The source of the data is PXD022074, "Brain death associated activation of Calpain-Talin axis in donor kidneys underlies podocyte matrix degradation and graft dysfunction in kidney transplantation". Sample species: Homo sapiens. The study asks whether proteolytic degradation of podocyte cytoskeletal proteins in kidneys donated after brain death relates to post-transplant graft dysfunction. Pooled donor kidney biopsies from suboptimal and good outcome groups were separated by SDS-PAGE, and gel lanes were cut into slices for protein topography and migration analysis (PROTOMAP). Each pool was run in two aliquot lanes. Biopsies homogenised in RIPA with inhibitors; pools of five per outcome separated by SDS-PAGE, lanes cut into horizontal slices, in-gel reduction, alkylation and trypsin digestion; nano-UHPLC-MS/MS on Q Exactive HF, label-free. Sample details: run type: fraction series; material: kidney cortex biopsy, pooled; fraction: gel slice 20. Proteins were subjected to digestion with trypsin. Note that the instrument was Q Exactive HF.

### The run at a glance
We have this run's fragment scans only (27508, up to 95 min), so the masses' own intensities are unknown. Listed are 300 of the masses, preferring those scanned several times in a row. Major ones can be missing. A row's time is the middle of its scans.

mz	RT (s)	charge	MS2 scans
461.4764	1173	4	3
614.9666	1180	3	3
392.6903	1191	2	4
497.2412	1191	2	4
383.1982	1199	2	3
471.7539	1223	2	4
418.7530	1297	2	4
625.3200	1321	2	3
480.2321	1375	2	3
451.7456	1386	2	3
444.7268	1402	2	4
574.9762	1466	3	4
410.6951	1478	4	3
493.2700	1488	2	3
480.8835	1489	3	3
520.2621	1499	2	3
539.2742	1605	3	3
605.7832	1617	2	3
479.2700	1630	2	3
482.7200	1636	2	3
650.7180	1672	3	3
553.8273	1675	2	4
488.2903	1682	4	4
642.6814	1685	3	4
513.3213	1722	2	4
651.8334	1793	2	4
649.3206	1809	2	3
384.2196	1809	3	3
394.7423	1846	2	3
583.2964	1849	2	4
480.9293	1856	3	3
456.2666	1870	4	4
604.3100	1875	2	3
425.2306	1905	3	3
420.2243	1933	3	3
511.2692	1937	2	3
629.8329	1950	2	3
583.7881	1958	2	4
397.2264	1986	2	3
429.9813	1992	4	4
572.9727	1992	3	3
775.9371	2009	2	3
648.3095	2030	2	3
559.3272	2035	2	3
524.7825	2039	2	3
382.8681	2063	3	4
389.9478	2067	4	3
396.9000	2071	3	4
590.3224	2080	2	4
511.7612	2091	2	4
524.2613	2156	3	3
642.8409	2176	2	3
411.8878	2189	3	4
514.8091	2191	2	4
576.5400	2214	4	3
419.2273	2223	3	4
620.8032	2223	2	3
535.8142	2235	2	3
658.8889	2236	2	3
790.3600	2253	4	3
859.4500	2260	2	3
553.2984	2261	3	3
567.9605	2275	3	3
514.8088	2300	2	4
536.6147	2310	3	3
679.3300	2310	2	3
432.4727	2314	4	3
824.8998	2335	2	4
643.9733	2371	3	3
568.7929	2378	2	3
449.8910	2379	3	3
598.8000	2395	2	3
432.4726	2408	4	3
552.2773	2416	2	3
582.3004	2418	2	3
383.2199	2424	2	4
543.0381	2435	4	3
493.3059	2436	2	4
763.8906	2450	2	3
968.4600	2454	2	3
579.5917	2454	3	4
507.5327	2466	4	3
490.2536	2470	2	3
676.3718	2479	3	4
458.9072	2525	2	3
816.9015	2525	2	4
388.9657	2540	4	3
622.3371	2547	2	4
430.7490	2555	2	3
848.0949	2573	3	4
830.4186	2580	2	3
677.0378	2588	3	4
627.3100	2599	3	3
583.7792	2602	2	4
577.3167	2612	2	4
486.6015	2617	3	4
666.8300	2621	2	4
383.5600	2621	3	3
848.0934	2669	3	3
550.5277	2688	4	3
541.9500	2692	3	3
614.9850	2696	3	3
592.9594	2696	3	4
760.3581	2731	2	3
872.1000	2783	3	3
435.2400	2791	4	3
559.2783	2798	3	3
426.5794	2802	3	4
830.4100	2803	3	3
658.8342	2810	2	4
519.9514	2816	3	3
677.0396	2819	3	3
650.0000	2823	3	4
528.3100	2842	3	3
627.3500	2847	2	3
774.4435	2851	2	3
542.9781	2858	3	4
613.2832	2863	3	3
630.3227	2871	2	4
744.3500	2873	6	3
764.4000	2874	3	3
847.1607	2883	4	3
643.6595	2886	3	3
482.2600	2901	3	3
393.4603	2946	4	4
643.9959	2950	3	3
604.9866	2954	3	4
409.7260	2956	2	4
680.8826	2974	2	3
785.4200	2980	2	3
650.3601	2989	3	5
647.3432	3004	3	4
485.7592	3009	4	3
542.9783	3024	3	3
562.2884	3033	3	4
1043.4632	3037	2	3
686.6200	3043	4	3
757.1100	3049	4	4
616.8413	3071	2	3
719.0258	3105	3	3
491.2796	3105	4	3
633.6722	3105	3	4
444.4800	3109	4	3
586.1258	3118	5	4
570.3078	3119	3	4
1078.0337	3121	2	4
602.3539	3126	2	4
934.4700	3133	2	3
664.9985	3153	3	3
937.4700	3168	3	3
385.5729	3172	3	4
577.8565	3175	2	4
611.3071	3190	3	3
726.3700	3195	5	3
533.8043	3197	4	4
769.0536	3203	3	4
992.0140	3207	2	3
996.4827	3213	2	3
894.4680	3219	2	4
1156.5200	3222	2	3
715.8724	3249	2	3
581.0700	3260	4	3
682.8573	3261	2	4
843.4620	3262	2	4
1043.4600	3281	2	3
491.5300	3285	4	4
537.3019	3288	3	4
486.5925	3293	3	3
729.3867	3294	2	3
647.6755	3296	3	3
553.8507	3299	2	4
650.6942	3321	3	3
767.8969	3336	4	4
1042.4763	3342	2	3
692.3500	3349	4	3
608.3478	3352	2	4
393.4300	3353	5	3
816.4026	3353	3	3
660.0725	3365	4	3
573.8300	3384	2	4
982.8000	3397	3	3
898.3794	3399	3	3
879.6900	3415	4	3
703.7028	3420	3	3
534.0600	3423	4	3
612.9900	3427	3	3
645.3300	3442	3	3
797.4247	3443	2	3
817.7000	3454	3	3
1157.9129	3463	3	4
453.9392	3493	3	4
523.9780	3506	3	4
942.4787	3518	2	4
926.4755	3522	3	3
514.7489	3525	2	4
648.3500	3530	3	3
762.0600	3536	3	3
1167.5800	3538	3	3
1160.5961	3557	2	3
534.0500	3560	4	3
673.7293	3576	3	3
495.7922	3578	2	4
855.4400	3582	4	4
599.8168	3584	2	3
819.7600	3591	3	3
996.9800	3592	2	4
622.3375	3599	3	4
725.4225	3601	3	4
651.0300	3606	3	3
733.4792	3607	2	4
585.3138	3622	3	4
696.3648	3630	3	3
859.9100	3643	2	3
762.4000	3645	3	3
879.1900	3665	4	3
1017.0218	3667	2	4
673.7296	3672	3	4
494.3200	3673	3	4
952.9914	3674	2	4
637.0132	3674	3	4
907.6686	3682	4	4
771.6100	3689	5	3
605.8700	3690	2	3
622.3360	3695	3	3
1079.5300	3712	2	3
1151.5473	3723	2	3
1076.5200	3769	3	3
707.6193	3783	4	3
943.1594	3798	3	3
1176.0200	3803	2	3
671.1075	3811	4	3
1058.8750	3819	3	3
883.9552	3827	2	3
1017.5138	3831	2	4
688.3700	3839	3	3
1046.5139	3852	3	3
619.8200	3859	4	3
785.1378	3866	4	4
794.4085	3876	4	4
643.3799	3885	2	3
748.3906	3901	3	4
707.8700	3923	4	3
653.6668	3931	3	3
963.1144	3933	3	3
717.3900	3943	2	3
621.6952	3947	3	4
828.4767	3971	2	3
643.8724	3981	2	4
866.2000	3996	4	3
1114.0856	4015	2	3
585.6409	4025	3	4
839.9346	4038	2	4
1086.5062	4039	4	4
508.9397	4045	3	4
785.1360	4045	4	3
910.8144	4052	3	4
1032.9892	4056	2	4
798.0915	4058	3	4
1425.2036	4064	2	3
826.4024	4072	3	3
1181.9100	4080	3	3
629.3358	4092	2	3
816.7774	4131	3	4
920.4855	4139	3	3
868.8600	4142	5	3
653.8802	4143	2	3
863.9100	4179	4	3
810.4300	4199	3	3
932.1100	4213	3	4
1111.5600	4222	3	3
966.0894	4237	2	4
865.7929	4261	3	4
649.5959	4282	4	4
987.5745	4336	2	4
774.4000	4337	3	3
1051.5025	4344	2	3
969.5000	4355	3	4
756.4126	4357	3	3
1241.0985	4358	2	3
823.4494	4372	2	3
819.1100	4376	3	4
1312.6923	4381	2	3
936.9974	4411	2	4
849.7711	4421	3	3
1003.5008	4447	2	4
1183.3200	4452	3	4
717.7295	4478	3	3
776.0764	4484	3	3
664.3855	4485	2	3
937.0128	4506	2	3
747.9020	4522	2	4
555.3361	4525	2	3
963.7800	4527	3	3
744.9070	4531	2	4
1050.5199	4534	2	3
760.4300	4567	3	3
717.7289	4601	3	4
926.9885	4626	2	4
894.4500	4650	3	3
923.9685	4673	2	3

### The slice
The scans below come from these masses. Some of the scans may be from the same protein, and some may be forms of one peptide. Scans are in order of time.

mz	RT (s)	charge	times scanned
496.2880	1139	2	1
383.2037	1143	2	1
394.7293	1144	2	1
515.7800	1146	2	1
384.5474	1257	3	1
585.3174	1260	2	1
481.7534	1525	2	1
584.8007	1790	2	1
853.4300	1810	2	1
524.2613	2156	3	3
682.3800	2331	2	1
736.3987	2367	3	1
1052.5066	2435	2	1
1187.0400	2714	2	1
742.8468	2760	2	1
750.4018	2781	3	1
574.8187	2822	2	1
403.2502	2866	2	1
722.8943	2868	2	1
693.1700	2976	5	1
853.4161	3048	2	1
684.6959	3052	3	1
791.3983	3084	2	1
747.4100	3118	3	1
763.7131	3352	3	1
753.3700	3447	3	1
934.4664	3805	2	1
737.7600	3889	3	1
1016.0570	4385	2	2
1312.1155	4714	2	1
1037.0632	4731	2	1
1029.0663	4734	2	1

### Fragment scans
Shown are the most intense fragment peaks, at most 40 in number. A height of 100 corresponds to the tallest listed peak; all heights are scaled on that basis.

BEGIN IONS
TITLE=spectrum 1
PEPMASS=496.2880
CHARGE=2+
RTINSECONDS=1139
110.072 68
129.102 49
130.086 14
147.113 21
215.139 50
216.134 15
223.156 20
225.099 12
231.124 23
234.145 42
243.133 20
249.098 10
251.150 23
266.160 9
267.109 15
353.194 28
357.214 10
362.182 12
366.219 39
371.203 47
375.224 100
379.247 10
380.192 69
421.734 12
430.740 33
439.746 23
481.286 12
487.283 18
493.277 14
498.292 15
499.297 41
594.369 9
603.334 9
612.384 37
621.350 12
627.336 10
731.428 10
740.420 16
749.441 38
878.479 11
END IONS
Top candidate: IEHIKHSK
Match probability: 0.99
Could also be: none
Protein: Large ribosomal subunit protein eL21 (RPL21, P46778)
Peaks accounted for: 147.113 y1+ | 234.145 y2+ | 371.203 y3+ | 499.297 y4+ | 612.384 y5+ | 749.441 y6+ | 375.224 y6++ | 878.479 y7+ | 439.746 y7++ | 243.133 b2+ | 380.192 b3+ | 493.277 b4+ | 129.102 y1-H2O+ | 130.086 y1-NH3+ | 216.134 y2-H2O+ | 353.194 y3-H2O+ | 481.286 y4-H2O+ | 594.369 y5-H2O+ | 731.428 y6-H2O+ | 366.219 y6-H2O++ | 430.740 y7-H2O++ | 362.182 b3-H2O+ | 740.420 b6-H2O+ | 215.139 a2+ | 487.283 parent-H2O++ | 223.156 int HI-CO | 225.099 int HS | 249.098 int EH-H2O | 251.150 int HI | 266.160 int KH | 267.109 int EH | 379.247 int HIK | 110.072 imm H

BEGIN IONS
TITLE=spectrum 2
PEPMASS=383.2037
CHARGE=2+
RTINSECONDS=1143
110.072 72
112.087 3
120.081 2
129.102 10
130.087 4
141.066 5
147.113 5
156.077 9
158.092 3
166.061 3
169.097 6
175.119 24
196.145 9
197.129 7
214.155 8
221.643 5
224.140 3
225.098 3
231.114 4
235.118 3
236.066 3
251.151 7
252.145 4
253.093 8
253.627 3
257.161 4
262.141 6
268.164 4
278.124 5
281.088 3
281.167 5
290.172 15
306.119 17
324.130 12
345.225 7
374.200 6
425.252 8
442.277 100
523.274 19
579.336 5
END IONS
Top candidate: ADHPAVR
Match probability: 0.98
Could also be: none
Protein: CGG triplet repeat-binding protein 1 (CGGBP1, Q9UFW8)
Peaks accounted for: 175.119 y1+ | 345.225 y3+ | 442.277 y4+ | 221.643 y4++ | 579.336 y5+ | 290.172 y5++ | 324.130 b3+ | 158.092 y1-NH3+ | 257.161 y2-NH3+ | 425.252 y4-NH3+ | 306.119 b3-H2O+ | 374.200 parent-H2O++ | 169.097 int PA | 225.098 int DH-CO | 235.118 int HP | 253.093 int DH | 268.164 int PAV | 110.072 imm H | 112.087 imm R-NH3

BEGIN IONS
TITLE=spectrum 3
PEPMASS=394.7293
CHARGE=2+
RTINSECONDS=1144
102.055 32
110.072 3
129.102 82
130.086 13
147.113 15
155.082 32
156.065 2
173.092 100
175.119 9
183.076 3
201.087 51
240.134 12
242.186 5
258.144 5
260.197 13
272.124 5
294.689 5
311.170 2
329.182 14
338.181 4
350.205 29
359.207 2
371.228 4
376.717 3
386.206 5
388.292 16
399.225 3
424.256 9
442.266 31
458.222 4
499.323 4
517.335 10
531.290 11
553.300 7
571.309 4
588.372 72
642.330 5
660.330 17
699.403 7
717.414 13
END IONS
Top candidate: AEAEKIK
Match probability: 0.99
Could also be: none
Protein: Large ribosomal subunit protein bL12m (MRPL12, P52815)
Peaks accounted for: 147.113 y1+ | 260.197 y2+ | 388.292 y3+ | 517.335 y4+ | 588.372 y5+ | 294.689 y5++ | 717.414 y6+ | 359.207 y6++ | 201.087 b2+ | 272.124 b3+ | 129.102 y1-H2O+ | 130.086 y1-NH3+ | 242.186 y2-H2O+ | 499.323 y4-H2O+ | 699.403 y6-H2O+ | 350.205 y6-H2O++ | 183.076 b2-H2O+ | 173.092 a2+ | 240.134 int EK-H2O | 258.144 int EK | 311.170 int AEK-H2O | 329.182 int AEK | 371.228 int EKI | 442.266 int AEKI | 458.222 int EAEK | 102.055 imm E

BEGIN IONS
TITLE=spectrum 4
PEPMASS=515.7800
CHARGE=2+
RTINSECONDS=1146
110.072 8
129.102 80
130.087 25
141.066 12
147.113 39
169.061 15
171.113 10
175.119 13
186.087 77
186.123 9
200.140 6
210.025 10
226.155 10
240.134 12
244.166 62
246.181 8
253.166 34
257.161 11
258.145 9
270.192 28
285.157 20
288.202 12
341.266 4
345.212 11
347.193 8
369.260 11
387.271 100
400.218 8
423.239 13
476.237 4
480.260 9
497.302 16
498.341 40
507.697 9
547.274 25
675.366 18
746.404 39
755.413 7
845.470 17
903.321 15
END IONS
Top candidate: ANVAKAEAEK
Match probability: 0.99
Could also be: none
Protein: Large ribosomal subunit protein bL12m (MRPL12, P52815)
Peaks accounted for: 147.113 y1+ | 347.193 y3+ | 476.237 y4+ | 547.274 y5+ | 675.366 y6+ | 746.404 y7+ | 845.470 y8+ | 423.239 y8++ | 480.260 y9++ | 186.087 b2+ | 285.157 b3+ | 755.413 b8+ | 129.102 y1-H2O+ | 130.087 y1-NH3+ | 258.145 y2-H2O+ | 169.061 b2-NH3+ | 257.161 a3+ | 400.218 int AKAE

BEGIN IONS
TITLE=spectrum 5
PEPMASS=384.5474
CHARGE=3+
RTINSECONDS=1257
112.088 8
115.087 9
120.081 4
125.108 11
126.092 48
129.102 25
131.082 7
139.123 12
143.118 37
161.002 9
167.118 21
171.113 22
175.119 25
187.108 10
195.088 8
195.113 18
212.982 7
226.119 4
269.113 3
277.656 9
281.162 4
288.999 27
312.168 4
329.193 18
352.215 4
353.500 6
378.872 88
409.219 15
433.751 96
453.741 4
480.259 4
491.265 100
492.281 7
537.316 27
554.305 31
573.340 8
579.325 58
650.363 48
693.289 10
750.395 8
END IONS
Top candidate: (ac)-KDVGRPQPGR
Match probability: 0.90
Could also be: none
Protein: Transgelin-2 (TAGLN2, P37802)
Peaks accounted for: 175.119 y1+ | 329.193 y3+ | 554.305 y5+ | 277.656 y5++ | 433.751 y8++ | 491.265 y9++ | 171.113 b1+ | 312.168 y3-NH3+ | 750.395 y7-NH3+ | 269.113 b2-NH3+ | 480.259 b9-H2O++ | 143.118 a1+ | 378.872 parent-NH3+++ | 226.119 int PQ | 112.088 imm R-NH3

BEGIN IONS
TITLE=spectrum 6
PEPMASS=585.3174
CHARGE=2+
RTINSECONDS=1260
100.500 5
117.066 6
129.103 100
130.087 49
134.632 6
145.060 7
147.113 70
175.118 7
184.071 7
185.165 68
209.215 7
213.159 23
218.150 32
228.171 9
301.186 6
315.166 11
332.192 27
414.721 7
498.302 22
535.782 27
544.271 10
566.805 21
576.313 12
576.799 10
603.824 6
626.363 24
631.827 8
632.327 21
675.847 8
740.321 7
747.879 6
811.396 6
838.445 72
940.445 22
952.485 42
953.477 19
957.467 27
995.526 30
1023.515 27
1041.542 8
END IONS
Top candidate: VLERQPDNAK
Match probability: 0.99
Could also be: none
Protein: Tetratricopeptide repeat protein 9C (TTC9C, Q8N5M4)
Peaks accounted for: 147.113 y1+ | 218.150 y2+ | 332.192 y3+ | 544.271 y5+ | 414.721 y7++ | 957.467 y8+ | 535.782 y9++ | 213.159 b2+ | 498.302 b4+ | 626.363 b5+ | 838.445 b7+ | 952.485 b8+ | 1023.515 b9+ | 129.103 y1-H2O+ | 130.087 y1-NH3+ | 315.166 y3-NH3+ | 811.396 y7-NH3+ | 940.445 y8-NH3+ | 185.165 a2+ | 995.526 a9+ | 576.313 parent-H2O++ | 576.799 parent-NH3++

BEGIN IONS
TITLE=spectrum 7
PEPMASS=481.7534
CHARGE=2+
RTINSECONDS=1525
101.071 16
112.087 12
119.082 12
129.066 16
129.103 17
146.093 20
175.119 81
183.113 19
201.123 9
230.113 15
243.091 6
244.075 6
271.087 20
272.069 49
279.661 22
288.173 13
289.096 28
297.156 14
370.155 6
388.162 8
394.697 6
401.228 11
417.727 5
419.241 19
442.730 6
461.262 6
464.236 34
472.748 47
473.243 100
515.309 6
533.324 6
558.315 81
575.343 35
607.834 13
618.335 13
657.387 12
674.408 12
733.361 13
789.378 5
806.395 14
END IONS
Top candidate: QC(cam)VPFRR
Match probability: 0.95
Could also be: none
Protein: Large ribosomal subunit protein uL22 (RPL17, P18621)
Peaks accounted for: 175.119 y1+ | 575.343 y4+ | 288.173 y4++ | 674.408 y5+ | 417.727 y6++ | 289.096 b2+ | 388.162 b3+ | 394.697 b6++ | 461.262 y3-NH3+ | 558.315 y4-NH3+ | 279.661 y4-NH3++ | 657.387 y5-NH3+ | 271.087 b2-H2O+ | 272.069 b2-NH3+ | 370.155 b3-H2O+ | 101.071 a1+ | 472.748 parent-H2O++ | 473.243 parent-NH3++ | 401.228 int PFR | 112.087 imm R-NH3

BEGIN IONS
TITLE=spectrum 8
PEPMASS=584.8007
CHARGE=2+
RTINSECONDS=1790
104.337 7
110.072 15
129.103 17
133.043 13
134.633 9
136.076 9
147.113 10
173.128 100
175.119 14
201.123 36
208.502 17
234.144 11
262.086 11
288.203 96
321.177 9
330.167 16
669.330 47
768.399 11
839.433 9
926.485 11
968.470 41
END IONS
Top candidate: SIEAVHEDIR
Match probability: 0.99
Could also be: none
Protein: Thymidylate kinase (DTYMK, P23919)
Peaks accounted for: 175.119 y1+ | 288.203 y2+ | 669.330 y5+ | 768.399 y6+ | 839.433 y7+ | 968.470 y8+ | 201.123 b2+ | 330.167 b3+ | 173.128 a2+ | 110.072 imm H

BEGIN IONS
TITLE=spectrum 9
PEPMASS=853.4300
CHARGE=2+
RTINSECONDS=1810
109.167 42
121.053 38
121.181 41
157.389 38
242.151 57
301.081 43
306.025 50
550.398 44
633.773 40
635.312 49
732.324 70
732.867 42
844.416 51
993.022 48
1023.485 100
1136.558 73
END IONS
Top candidate: LQEAQLYKEEGNQR
Match probability: 0.90
Could also be: none
Protein: Tetratricopeptide repeat protein 9C (TTC9C, Q8N5M4)
Peaks accounted for: 732.324 y6+ | 1023.485 y8+ | 1136.558 y9+ | 732.867 y12++ | 242.151 b2+ | 844.416 parent-H2O++

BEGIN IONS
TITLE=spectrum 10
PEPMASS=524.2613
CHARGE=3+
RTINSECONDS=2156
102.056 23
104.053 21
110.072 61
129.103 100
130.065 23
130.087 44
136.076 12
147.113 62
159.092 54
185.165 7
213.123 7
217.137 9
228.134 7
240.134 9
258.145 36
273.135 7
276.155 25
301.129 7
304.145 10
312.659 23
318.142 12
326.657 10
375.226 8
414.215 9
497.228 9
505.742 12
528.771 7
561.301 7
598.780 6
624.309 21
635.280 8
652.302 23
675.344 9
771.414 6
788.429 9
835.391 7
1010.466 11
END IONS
Top candidate: KEQEHMINWVEK
Match probability: 0.99
Could also be: none
Protein: ATP synthase peripheral stalk subunit b, mitochondrial (ATP5PB, P24539)
Peaks accounted for: 147.113 y1+ | 276.155 y2+ | 375.226 y3+ | 561.301 y4+ | 675.344 y5+ | 788.429 y6+ | 528.771 y8++ | 258.145 b2+ | 652.302 b5+ | 326.657 b5++ | 1010.466 b8+ | 505.742 b8++ | 598.780 b9++ | 129.103 y1-H2O+ | 130.087 y1-NH3+ | 771.414 y6-NH3+ | 240.134 b2-H2O+ | 497.228 b4-H2O+ | 635.280 b5-NH3+ | 318.142 b5-NH3++ | 624.309 a5+ | 228.134 int IN | 273.135 int NW-CO | 301.129 int NW | 414.215 int INW | 102.056 imm E | 104.053 imm M | 110.072 imm H | 159.092 imm W

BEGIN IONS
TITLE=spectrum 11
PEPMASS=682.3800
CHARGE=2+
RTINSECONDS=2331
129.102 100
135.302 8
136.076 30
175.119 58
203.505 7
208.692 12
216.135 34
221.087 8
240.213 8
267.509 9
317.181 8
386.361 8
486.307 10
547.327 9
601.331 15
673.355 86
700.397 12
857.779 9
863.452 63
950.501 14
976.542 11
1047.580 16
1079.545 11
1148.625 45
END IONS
Top candidate: SKTALYVTPLDR
Match probability: 0.99
Could also be: none
Protein: CGG triplet repeat-binding protein 1 (CGGBP1, Q9UFW8)
Peaks accounted for: 175.119 y1+ | 601.331 y5+ | 700.397 y6+ | 863.452 y7+ | 976.542 y8+ | 1047.580 y9+ | 1148.625 y10+ | 216.135 b2+ | 317.181 b3+ | 136.076 imm Y

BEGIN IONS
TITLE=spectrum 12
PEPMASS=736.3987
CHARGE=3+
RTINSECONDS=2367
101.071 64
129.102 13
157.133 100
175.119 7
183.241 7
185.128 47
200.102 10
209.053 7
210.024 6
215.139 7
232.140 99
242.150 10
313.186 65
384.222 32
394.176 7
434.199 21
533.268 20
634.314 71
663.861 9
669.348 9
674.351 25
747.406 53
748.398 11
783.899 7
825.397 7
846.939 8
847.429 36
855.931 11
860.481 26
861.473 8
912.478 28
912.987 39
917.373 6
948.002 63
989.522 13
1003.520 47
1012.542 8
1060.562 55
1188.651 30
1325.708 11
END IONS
Top candidate: ALQALQQEHKAEIITVSDGR
Match probability: 0.99
Could also be: none
Protein: Vacuolar protein-sorting-associated protein 25 (VPS25, Q9BRG1)
Peaks accounted for: 175.119 y1+ | 232.140 y2+ | 434.199 y4+ | 533.268 y5+ | 634.314 y6+ | 747.406 y7+ | 860.481 y8+ | 989.522 y9+ | 1060.562 y10+ | 1188.651 y11+ | 1325.708 y12+ | 855.931 y15++ | 912.478 y16++ | 948.002 y17++ | 185.128 b2+ | 313.186 b3+ | 384.222 b4+ | 674.351 b12++ | 846.939 y15-H2O++ | 847.429 y15-NH3++ | 1003.520 y18-NH3++ | 157.133 a2+ | 200.102 int QA | 215.139 int IT | 242.150 int LQ | 101.071 imm Q | 912.987 y16++ M+1

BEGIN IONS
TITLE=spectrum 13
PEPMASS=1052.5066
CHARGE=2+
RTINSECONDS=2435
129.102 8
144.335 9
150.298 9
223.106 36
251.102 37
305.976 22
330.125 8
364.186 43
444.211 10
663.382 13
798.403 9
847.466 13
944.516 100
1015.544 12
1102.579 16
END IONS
Top candidate: SYLMTNYESAPPSPQYKK
Match probability: 0.90
Could also be: none
Protein: Gamma-glutamylcyclotransferase (GGCT, O75223)
Peaks accounted for: 663.382 y5+ | 847.466 y7+ | 944.516 y8+ | 1102.579 y10+ | 251.102 b2+ | 364.186 b3+ | 129.102 y1-H2O+ | 223.106 a2+

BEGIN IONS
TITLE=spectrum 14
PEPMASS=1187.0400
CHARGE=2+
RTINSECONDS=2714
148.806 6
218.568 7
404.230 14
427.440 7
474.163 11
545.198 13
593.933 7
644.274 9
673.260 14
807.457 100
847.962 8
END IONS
Top candidate: (ac)-MENGAVYSPTTEEDPGPARGPR
Match probability: 0.60
Could also be: other (confidence 0.40)
Protein: CKLF-like MARVEL transmembrane domain-containing protein 6 (CMTM6, Q9NX76), if the peptide is right
Peaks accounted for: 807.457 y8+ | 474.163 b4+ | 545.198 b5+ | 644.274 b6+

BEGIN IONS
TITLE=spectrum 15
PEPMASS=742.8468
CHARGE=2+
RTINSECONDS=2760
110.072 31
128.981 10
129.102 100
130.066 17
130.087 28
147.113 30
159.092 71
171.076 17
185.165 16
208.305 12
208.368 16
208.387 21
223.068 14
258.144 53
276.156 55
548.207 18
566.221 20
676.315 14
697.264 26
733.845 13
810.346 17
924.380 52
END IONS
Compared with scan 10, the neutral mass is about 86.08 Da lighter. Recurring here: scan 10's y1+ and y2+. Shifted by that mass: that scan's b5+ to 566.221 (b4+ here), b8+ to 924.380 (b7+ here).
Top candidate: (ac)-EQEHMINWVEK
Match probability: 0.80
Could also be: other (confidence 0.20)
Protein: ATP synthase peripheral stalk subunit b, mitochondrial (ATP5PB, P24539), if the peptide is right
Peaks accounted for: 147.113 y1+ | 276.156 y2+ | 566.221 b4+ | 697.264 b5+ | 810.346 b6+ | 924.380 b7+ | 129.102 y1-H2O+ | 130.087 y1-NH3+ | 258.144 y2-H2O+ | 548.207 b4-H2O+ | 733.845 parent-H2O++ | 110.072 imm H | 159.092 imm W

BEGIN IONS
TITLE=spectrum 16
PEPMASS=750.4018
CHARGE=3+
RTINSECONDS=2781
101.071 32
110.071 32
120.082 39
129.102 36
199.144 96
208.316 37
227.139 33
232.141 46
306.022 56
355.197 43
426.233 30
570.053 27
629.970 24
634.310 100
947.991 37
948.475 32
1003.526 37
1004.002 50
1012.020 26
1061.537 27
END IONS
Top candidate: (ac)-ALQALQQEHKAEIITVSDGR
Match probability: 0.40
Could also be: other (confidence 0.60)
Protein: Vacuolar protein-sorting-associated protein 25 (VPS25, Q9BRG1), if the peptide is right
Peaks accounted for: 232.141 y2+ | 634.310 y6+ | 947.991 y17++ | 1012.020 y18++ | 227.139 b2+ | 355.197 b3+ | 426.233 b4+ | 1061.537 b9+ | 1003.526 y18-NH3++ | 199.144 a2+ | 101.071 imm Q | 110.071 imm H

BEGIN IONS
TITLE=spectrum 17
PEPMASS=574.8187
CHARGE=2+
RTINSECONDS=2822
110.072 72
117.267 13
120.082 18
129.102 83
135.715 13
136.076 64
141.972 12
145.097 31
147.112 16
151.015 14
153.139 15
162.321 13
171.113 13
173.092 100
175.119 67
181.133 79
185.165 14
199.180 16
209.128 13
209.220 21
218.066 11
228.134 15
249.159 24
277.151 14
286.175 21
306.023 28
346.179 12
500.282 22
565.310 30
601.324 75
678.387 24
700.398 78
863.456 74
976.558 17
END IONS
Relative to scan 11, this peptide measures about 215.12 Da lighter. Recurring here: scan 11's y1+, y5+, y6+, y7+ and y8+.
Top candidate: TALYVTPLDR
Match probability: 0.99
Could also be: none
Protein: CGG triplet repeat-binding protein 1 (CGGBP1, Q9UFW8)
Peaks accounted for: 175.119 y1+ | 500.282 y4+ | 601.324 y5+ | 700.398 y6+ | 863.456 y7+ | 976.558 y8+ | 173.092 b2+ | 286.175 b3+ | 145.097 a2+ | 136.076 imm Y

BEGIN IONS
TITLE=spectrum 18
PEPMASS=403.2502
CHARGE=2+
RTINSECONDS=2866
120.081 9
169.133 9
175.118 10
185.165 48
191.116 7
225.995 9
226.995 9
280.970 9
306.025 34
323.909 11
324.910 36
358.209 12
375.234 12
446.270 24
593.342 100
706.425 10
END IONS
Top candidate: VLFALSR
Match probability: 0.99
Could also be: none
Protein: Peroxisomal membrane protein 4 (PXMP4, Q9Y6I8) (or a close relative)
Peaks accounted for: 175.118 y1+ | 375.234 y3+ | 446.270 y4+ | 593.342 y5+ | 706.425 y6+ | 358.209 y3-NH3+ | 185.165 a2+ | 120.081 imm F

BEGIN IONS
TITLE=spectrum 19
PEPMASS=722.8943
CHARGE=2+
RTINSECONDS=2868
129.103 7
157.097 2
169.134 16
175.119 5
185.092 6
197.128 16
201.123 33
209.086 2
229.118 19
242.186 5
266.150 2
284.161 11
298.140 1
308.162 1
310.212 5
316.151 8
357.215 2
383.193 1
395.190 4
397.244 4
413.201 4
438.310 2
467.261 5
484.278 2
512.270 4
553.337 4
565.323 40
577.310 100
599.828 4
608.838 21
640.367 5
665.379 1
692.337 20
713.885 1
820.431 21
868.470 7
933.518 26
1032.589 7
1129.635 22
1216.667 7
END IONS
Top candidate: DISPVLKDPASFR
Match probability: 0.99
Could also be: none
Protein: Adenine phosphoribosyltransferase (APRT, P07741)
Peaks accounted for: 175.119 y1+ | 577.310 y5+ | 692.337 y6+ | 820.431 y7+ | 933.518 y8+ | 467.261 y8++ | 1032.589 y9+ | 1129.635 y10+ | 565.323 y10++ | 1216.667 y11+ | 608.838 y11++ | 665.379 y12++ | 229.118 b2+ | 316.151 b3+ | 413.201 b4+ | 512.270 b5+ | 868.470 b8+ | 599.828 y11-H2O++ | 298.140 b3-H2O+ | 395.190 b4-H2O+ | 201.123 a2+ | 484.278 a5+ | 713.885 parent-H2O++ | 157.097 int SP-CO | 169.134 int PV-CO | 185.092 int SP | 197.128 int PV | 242.186 int LK | 266.150 int SPV-H2O | 284.161 int SPV | 310.212 int PVL | 357.215 int LKD | 397.244 int ISPV | 438.310 int PVLK | 553.337 int PVLKD

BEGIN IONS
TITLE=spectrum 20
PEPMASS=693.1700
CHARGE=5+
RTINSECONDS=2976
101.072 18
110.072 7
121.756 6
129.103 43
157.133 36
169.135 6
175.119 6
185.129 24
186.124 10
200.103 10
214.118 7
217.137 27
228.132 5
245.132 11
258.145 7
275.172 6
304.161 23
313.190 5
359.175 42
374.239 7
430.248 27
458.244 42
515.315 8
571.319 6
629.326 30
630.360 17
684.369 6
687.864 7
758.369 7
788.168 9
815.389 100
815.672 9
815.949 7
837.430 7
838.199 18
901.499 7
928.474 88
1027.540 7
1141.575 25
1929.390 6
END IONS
Top candidate: LAQLEEAKQASIQHIQN(deam)AIDTEKSQQALVQK
Match probability: 0.55
Could also be: LAQLEEAKQASIQHIQNAIDTEKSQQALVQK as its M+1 isotope (confidence 0.10); LAQLEEAKQ(deam)ASIQHIQNAIDTEKSQQALVQK (confidence 0.05); LAQLEEAKQASIQ(deam)HIQNAIDTEKSQQALVQK (confidence 0.05); other (confidence 0.25)
A deamidated peptide is hard to tell from a heavier isotope of the unmodified one.
Protein: ATP synthase peripheral stalk subunit b, mitochondrial (ATP5PB, P24539), if the peptide is right
Peaks accounted for (top candidate): 275.172 y2+ | 374.239 y3+ | 901.499 y8+ | 515.315 y9++ | 630.360 y11++ | 687.864 y12++ | 837.430 y15++ | 185.129 b2+ | 313.190 b3+ | 684.369 b6+ | 129.103 y1-H2O+ | 258.145 y2-NH3+ | 571.319 y10-NH3++ | 157.133 a2+ | 101.072 imm Q | 110.072 imm H

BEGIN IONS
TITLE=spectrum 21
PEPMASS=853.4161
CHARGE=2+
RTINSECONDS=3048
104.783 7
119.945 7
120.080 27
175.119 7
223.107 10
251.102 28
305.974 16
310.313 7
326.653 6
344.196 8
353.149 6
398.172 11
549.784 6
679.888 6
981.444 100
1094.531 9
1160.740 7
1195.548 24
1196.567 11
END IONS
Top candidate: SYFLTIPYEEC(cam)KR
Match probability: 0.90
Could also be: none
Protein: Nicotinamide riboside kinase 1 (NMRK1, Q9NWW6)
Peaks accounted for: 175.119 y1+ | 981.444 y7+ | 1094.531 y8+ | 251.102 b2+ | 398.172 b3+ | 223.107 a2+ | 120.080 imm F

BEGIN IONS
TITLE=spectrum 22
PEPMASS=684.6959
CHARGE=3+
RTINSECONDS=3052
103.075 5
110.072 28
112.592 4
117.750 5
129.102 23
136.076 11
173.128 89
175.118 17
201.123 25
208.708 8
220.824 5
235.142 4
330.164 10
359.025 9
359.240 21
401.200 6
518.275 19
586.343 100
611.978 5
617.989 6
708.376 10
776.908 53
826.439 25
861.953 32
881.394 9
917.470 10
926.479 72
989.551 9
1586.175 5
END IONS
Relative to scan 8, this peptide measures about 883.48 Da heavier. Shared peaks include that scan's b2+, b3+ and y1+.
Top candidate: SIEAVHEDIRVLSEDAIR
Match probability: 0.90
Could also be: none
Protein: Thymidylate kinase (DTYMK, P23919)
Peaks accounted for: 175.118 y1+ | 359.240 y3+ | 586.343 y10++ | 708.376 y12++ | 776.908 y13++ | 826.439 y14++ | 861.953 y15++ | 926.479 y16++ | 617.989 y16+++ | 201.123 b2+ | 330.164 b3+ | 401.200 b4+ | 881.394 b8+ | 917.470 y16-H2O++ | 173.128 a2+ | 110.072 imm H

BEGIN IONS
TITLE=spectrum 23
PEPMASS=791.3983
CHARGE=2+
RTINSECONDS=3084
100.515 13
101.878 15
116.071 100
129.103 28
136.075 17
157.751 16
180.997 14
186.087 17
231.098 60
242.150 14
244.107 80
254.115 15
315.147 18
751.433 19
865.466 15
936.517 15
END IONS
Top candidate: GWAPPDKSIINATDP
Match probability: 0.90
Could also be: none
Protein: Metalloproteinase inhibitor 3 (TIMP3, P35625)
Peaks accounted for: 116.071 y1+ | 231.098 y2+ | 244.107 b2+ | 315.147 b3+ | 186.087 int NA

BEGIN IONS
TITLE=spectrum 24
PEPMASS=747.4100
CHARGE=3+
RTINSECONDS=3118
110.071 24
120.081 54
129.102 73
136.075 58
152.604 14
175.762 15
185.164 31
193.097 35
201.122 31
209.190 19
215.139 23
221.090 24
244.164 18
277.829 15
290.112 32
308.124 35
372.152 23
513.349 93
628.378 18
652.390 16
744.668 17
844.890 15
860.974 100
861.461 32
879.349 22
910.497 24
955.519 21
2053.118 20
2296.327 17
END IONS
Top candidate: GYSLVSGGTDNHLVLVDLRPK
Match probability: 0.90
Could also be: none
Protein: Serine hydroxymethyltransferase, mitochondrial (SHMT2, P34897)
Peaks accounted for: 244.164 y2+ | 513.349 y4+ | 628.378 y5+ | 652.390 y11++ | 860.974 y16++ | 910.497 y17++ | 221.090 b2+ | 308.124 b3+ | 129.102 y1-H2O+ | 290.112 b3-H2O+ | 193.097 a2+ | 201.122 int SL | 110.071 imm H | 136.075 imm Y

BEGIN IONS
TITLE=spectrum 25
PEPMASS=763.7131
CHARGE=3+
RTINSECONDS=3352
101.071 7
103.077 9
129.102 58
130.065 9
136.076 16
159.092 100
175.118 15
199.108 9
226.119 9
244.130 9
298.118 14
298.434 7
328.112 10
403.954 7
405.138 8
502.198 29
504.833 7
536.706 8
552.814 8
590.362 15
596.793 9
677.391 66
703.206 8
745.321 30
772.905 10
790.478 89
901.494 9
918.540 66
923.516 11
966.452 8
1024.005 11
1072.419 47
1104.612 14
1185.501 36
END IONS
Top candidate: KDPTGMDPDDIWQLSSSLKR
Match probability: 0.90
Could also be: none
Protein: Signal peptidase complex subunit 2 (SPCS2, Q15005)
Peaks accounted for: 175.118 y1+ | 590.362 y5+ | 677.391 y6+ | 790.478 y7+ | 918.540 y8+ | 1104.612 y9+ | 552.814 y9++ | 772.905 y13++ | 244.130 b2+ | 745.321 b7+ | 1072.419 b10+ | 536.706 b10++ | 1185.501 b11+ | 901.494 y8-NH3+ | 966.452 y17-NH3++ | 226.119 b2-H2O+ | 199.108 int PT | 328.112 int DPD | 502.198 int PTGMD | 101.071 imm Q | 159.092 imm W

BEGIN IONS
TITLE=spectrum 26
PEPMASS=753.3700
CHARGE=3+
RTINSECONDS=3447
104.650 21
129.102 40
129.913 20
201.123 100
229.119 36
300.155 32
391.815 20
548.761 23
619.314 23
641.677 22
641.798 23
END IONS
Top candidate: VTVTSSPIRGAGDGMETEEPPK
Match probability: 0.55
Could also be: EVAPRLAFATM(ox)FNSSEQSQK as its M+1 isotope (confidence 0.10); other (confidence 0.35)
The evidence is split between these peptides.
Protein: Golgin-45 (BLZF1, Q9H2G9), if the peptide is right
Peaks accounted for (top candidate): 300.155 y5++ | 201.123 b2+ | 129.102 y1-H2O+

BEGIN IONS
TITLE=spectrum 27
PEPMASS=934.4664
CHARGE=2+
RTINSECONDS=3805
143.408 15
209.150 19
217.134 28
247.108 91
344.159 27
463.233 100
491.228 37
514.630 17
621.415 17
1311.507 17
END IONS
Top candidate: (+26)-YGPFVADFADKLNEQK
Match probability: 0.40
Could also be: other (confidence 0.60)
Protein: ATP synthase peripheral stalk subunit b, mitochondrial (ATP5PB, P24539), if the peptide is right
Peaks accounted for: 247.108 b2+ | 344.159 b3+ | 491.228 b4+ | 463.233 a4+

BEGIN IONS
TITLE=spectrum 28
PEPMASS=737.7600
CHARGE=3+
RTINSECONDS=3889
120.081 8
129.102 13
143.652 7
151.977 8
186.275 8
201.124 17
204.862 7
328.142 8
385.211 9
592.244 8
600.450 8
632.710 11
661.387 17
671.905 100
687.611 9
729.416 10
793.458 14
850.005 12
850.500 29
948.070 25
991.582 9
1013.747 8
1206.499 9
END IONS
Top candidate: DISPVLKDPASFRAAIGLLAR as its M+1 isotope
Match probability: 0.90
Could also be: none
Protein: Adenine phosphoribosyltransferase (APRT, P07741)
Peaks accounted for: 671.905 y13++ | 729.416 y14++ | 793.458 y15++ | 850.005 y16++ | 948.070 y18++ | 991.582 y19++ | 661.387 y19+++ | 201.124 a2+ | 120.081 imm F | 850.500 y16++ M+1

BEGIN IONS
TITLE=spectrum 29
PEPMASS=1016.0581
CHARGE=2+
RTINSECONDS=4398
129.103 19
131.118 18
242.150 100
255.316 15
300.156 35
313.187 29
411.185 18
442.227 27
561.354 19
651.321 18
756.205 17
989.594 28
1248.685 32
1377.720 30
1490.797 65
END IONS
Top candidate: LQAEVLEC(cam)VSLVELTSLK
Match probability: 0.90
Could also be: none
Protein: Adenine phosphoribosyltransferase (APRT, P07741)
Peaks accounted for: 561.354 y5+ | 989.594 y9+ | 1248.685 y11+ | 1377.720 y12+ | 1490.797 y13+ | 242.150 b2+ | 313.187 b3+ | 442.227 b4+ | 129.103 y1-H2O+ | 300.156 int AEV

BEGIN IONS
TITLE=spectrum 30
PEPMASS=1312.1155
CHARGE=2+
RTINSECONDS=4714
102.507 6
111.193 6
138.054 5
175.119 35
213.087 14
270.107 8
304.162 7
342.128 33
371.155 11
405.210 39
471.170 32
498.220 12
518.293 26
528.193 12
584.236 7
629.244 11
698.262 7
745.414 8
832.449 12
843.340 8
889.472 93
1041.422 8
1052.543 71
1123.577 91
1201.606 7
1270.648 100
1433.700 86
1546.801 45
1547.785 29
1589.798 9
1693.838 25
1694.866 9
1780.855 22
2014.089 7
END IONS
Top candidate: DVTGPDEESFLYFAYGSNLLTER
Match probability: 0.99
Could also be: none
Protein: Gamma-glutamylcyclotransferase (GGCT, O75223)
Peaks accounted for: 175.119 y1+ | 304.162 y2+ | 405.210 y3+ | 518.293 y4+ | 745.414 y6+ | 832.449 y7+ | 889.472 y8+ | 1052.543 y9+ | 1123.577 y10+ | 1270.648 y11+ | 1433.700 y12+ | 1546.801 y13+ | 1693.838 y14+ | 1780.855 y15+ | 843.340 b8+ | 213.087 int PD | 270.107 int GPD | 342.128 int PDE | 371.155 int TGPD | 471.170 int PDEE

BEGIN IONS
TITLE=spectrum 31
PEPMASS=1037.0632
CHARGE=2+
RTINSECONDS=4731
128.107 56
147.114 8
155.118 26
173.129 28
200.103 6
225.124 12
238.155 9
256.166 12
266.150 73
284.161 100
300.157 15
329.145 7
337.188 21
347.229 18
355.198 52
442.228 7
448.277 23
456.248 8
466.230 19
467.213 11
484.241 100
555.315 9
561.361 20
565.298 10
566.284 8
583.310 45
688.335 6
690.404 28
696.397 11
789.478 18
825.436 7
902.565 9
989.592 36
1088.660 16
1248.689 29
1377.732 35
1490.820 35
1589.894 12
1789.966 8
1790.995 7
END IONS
Compared with scan 29, the neutral mass is about 42.01 Da heavier. The peaks in common include that scan's y5+, y9+, y11+, y12+ and y13+. Moved by the same mass: that scan's b2+ to 284.161, b3+ to 355.198, b4+ to 484.241.
Top candidate: (ac)-LQAEVLEC(cam)VSLVELTSLK
Match probability: 0.55
Could also be: other (confidence 0.45)
Protein: Adenine phosphoribosyltransferase (APRT, P07741), if the peptide is right
Peaks accounted for: 147.114 y1+ | 347.229 y3+ | 448.277 y4+ | 561.361 y5+ | 690.404 y6+ | 789.478 y7+ | 902.565 y8+ | 989.592 y9+ | 1088.660 y10+ | 1248.689 y11+ | 1377.732 y12+ | 1490.820 y13+ | 1589.894 y14+ | 1789.966 y16+ | 284.161 b2+ | 355.198 b3+ | 484.241 b4+ | 583.310 b5+ | 696.397 b6+ | 825.436 b7+ | 266.150 b2-H2O+ | 337.188 b3-H2O+ | 466.230 b4-H2O+ | 467.213 b4-NH3+ | 565.298 b5-H2O+ | 566.284 b5-NH3+ | 128.107 a1+ | 256.166 a2+ | 456.248 a4+ | 555.315 a5+ | 200.103 int QA | 300.157 int AEV | 329.145 int QAE

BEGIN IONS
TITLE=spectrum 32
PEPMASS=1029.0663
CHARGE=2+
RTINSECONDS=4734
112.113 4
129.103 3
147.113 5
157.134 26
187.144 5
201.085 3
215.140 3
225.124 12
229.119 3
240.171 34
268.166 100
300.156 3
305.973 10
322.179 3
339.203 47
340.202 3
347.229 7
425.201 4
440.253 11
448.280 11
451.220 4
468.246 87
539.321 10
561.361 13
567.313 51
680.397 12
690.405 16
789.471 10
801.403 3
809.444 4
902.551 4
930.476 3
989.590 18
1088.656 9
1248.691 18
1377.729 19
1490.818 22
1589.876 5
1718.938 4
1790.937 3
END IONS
Against scan 29, this peptide measures about 26.02 Da heavier. Shared peaks include that scan's y5+, y9+, y11+, y12+ and y13+. Moved by the same mass: scan 29's b2+ to 268.166, b3+ to 339.203, b4+ to 468.246.
Top candidate: (+26)-LQAEVLEC(cam)VSLVELTSLK
Match probability: 0.90
Could also be: none
Protein: Adenine phosphoribosyltransferase (APRT, P07741)
Peaks accounted for: 147.113 y1+ | 347.229 y3+ | 448.280 y4+ | 561.361 y5+ | 690.405 y6+ | 789.471 y7+ | 902.551 y8+ | 989.590 y9+ | 1088.656 y10+ | 1248.691 y11+ | 1377.729 y12+ | 1490.818 y13+ | 1589.876 y14+ | 1718.938 y15+ | 268.166 b2+ | 339.203 b3+ | 468.246 b4+ | 567.313 b5+ | 680.397 b6+ | 809.444 b7+ | 129.103 y1-H2O+ | 322.179 b3-NH3+ | 451.220 b4-NH3+ | 112.113 a1+ | 240.171 a2+ | 440.253 a4+ | 539.321 a5+ | 187.144 int LT-CO | 201.085 int AE | 215.140 int LT | 229.119 int EV | 300.156 int AEV

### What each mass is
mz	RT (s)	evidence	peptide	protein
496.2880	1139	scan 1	IEHIKHSK	RPL21
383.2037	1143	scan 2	ADHPAVR	CGGBP1
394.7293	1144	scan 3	AEAEKIK	MRPL12
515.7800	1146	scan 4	ANVAKAEAEK	MRPL12
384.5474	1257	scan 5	(ac)-KDVGRPQPGR	TAGLN2
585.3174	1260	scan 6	VLERQPDNAK	TTC9C
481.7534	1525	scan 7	QC(cam)VPFRR	RPL17
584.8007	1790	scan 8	SIEAVHEDIR	DTYMK
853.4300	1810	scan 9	LQEAQLYKEEGNQR	TTC9C
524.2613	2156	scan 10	KEQEHMINWVEK	ATP5PB
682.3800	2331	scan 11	SKTALYVTPLDR	CGGBP1
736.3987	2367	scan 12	ALQALQQEHKAEIITVSDGR	VPS25
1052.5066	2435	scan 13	SYLMTNYESAPPSPQYKK	GGCT
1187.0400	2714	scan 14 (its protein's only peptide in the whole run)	(ac)-MENGAVYSPTTEEDPGPARGPR (uncertain)	CMTM6, if the peptide is right (rests on one peptide)
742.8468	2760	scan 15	(ac)-EQEHMINWVEK (uncertain)	ATP5PB, if the peptide is right
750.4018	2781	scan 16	(ac)-ALQALQQEHKAEIITVSDGR (only a guess)	VPS25, if the peptide is right
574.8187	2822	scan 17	TALYVTPLDR	CGGBP1
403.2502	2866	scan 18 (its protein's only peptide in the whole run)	VLFALSR	PXMP4 (or a close relative) (rests on one peptide)
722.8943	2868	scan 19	DISPVLKDPASFR	APRT
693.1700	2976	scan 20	LAQLEEAKQASIQHIQN(deam)AIDTEKSQQALVQK (uncertain)	ATP5PB, if the peptide is right
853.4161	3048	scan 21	SYFLTIPYEEC(cam)KR	NMRK1
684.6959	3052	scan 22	SIEAVHEDIRVLSEDAIR	DTYMK
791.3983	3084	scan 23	GWAPPDKSIINATDP	TIMP3
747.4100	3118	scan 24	GYSLVSGGTDNHLVLVDLRPK	SHMT2
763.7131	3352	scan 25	KDPTGMDPDDIWQLSSSLKR	SPCS2
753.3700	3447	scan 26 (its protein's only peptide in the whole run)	VTVTSSPIRGAGDGMETEEPPK (uncertain)	BLZF1, if the peptide is right (rests on one peptide)
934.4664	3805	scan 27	(+26)-YGPFVADFADKLNEQK (only a guess)	ATP5PB, if the peptide is right
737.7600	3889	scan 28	DISPVLKDPASFRAAIGLLAR as its M+1 isotope	APRT
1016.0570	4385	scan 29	LQAEVLEC(cam)VSLVELTSLK	APRT
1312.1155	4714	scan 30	DVTGPDEESFLYFAYGSNLLTER	GGCT
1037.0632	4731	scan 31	(ac)-LQAEVLEC(cam)VSLVELTSLK (uncertain)	APRT, if the peptide is right
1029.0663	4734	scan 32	(+26)-LQAEVLEC(cam)VSLVELTSLK	APRT

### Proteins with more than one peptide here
- Scans 2, 11 and 17: 3 peptides of CGG triplet repeat-binding protein 1 (CGGBP1, Q9UFW8). These scans cover residues 15-26 and 121-127 of its 167 residues.
- Scans 3 and 4: 2 peptides of Large ribosomal subunit protein bL12m (MRPL12, P52815). These scans cover residues 174-185 of its 198 residues.
- Scans 6 and 9: 2 peptides of Tetratricopeptide repeat protein 9C (TTC9C, Q8N5M4). These scans cover residues 5-18 and 100-109 of its 171 residues.
- Scans 8 and 22: 2 peptides of Thymidylate kinase (DTYMK, P23919). These scans cover residues 183-200 of its 212 residues.
- Scans 13 and 30: 2 peptides of Gamma-glutamylcyclotransferase (GGCT, O75223). These scans cover residues 8-30 and 124-141 of its 188 residues.
- Scans 19, 28, 29 and 32: 3 peptides of Adenine phosphoribosyltransferase (APRT, P07741). These scans cover residues 28-48 and 146-163 of its 180 residues. Scan 31 may belong here too.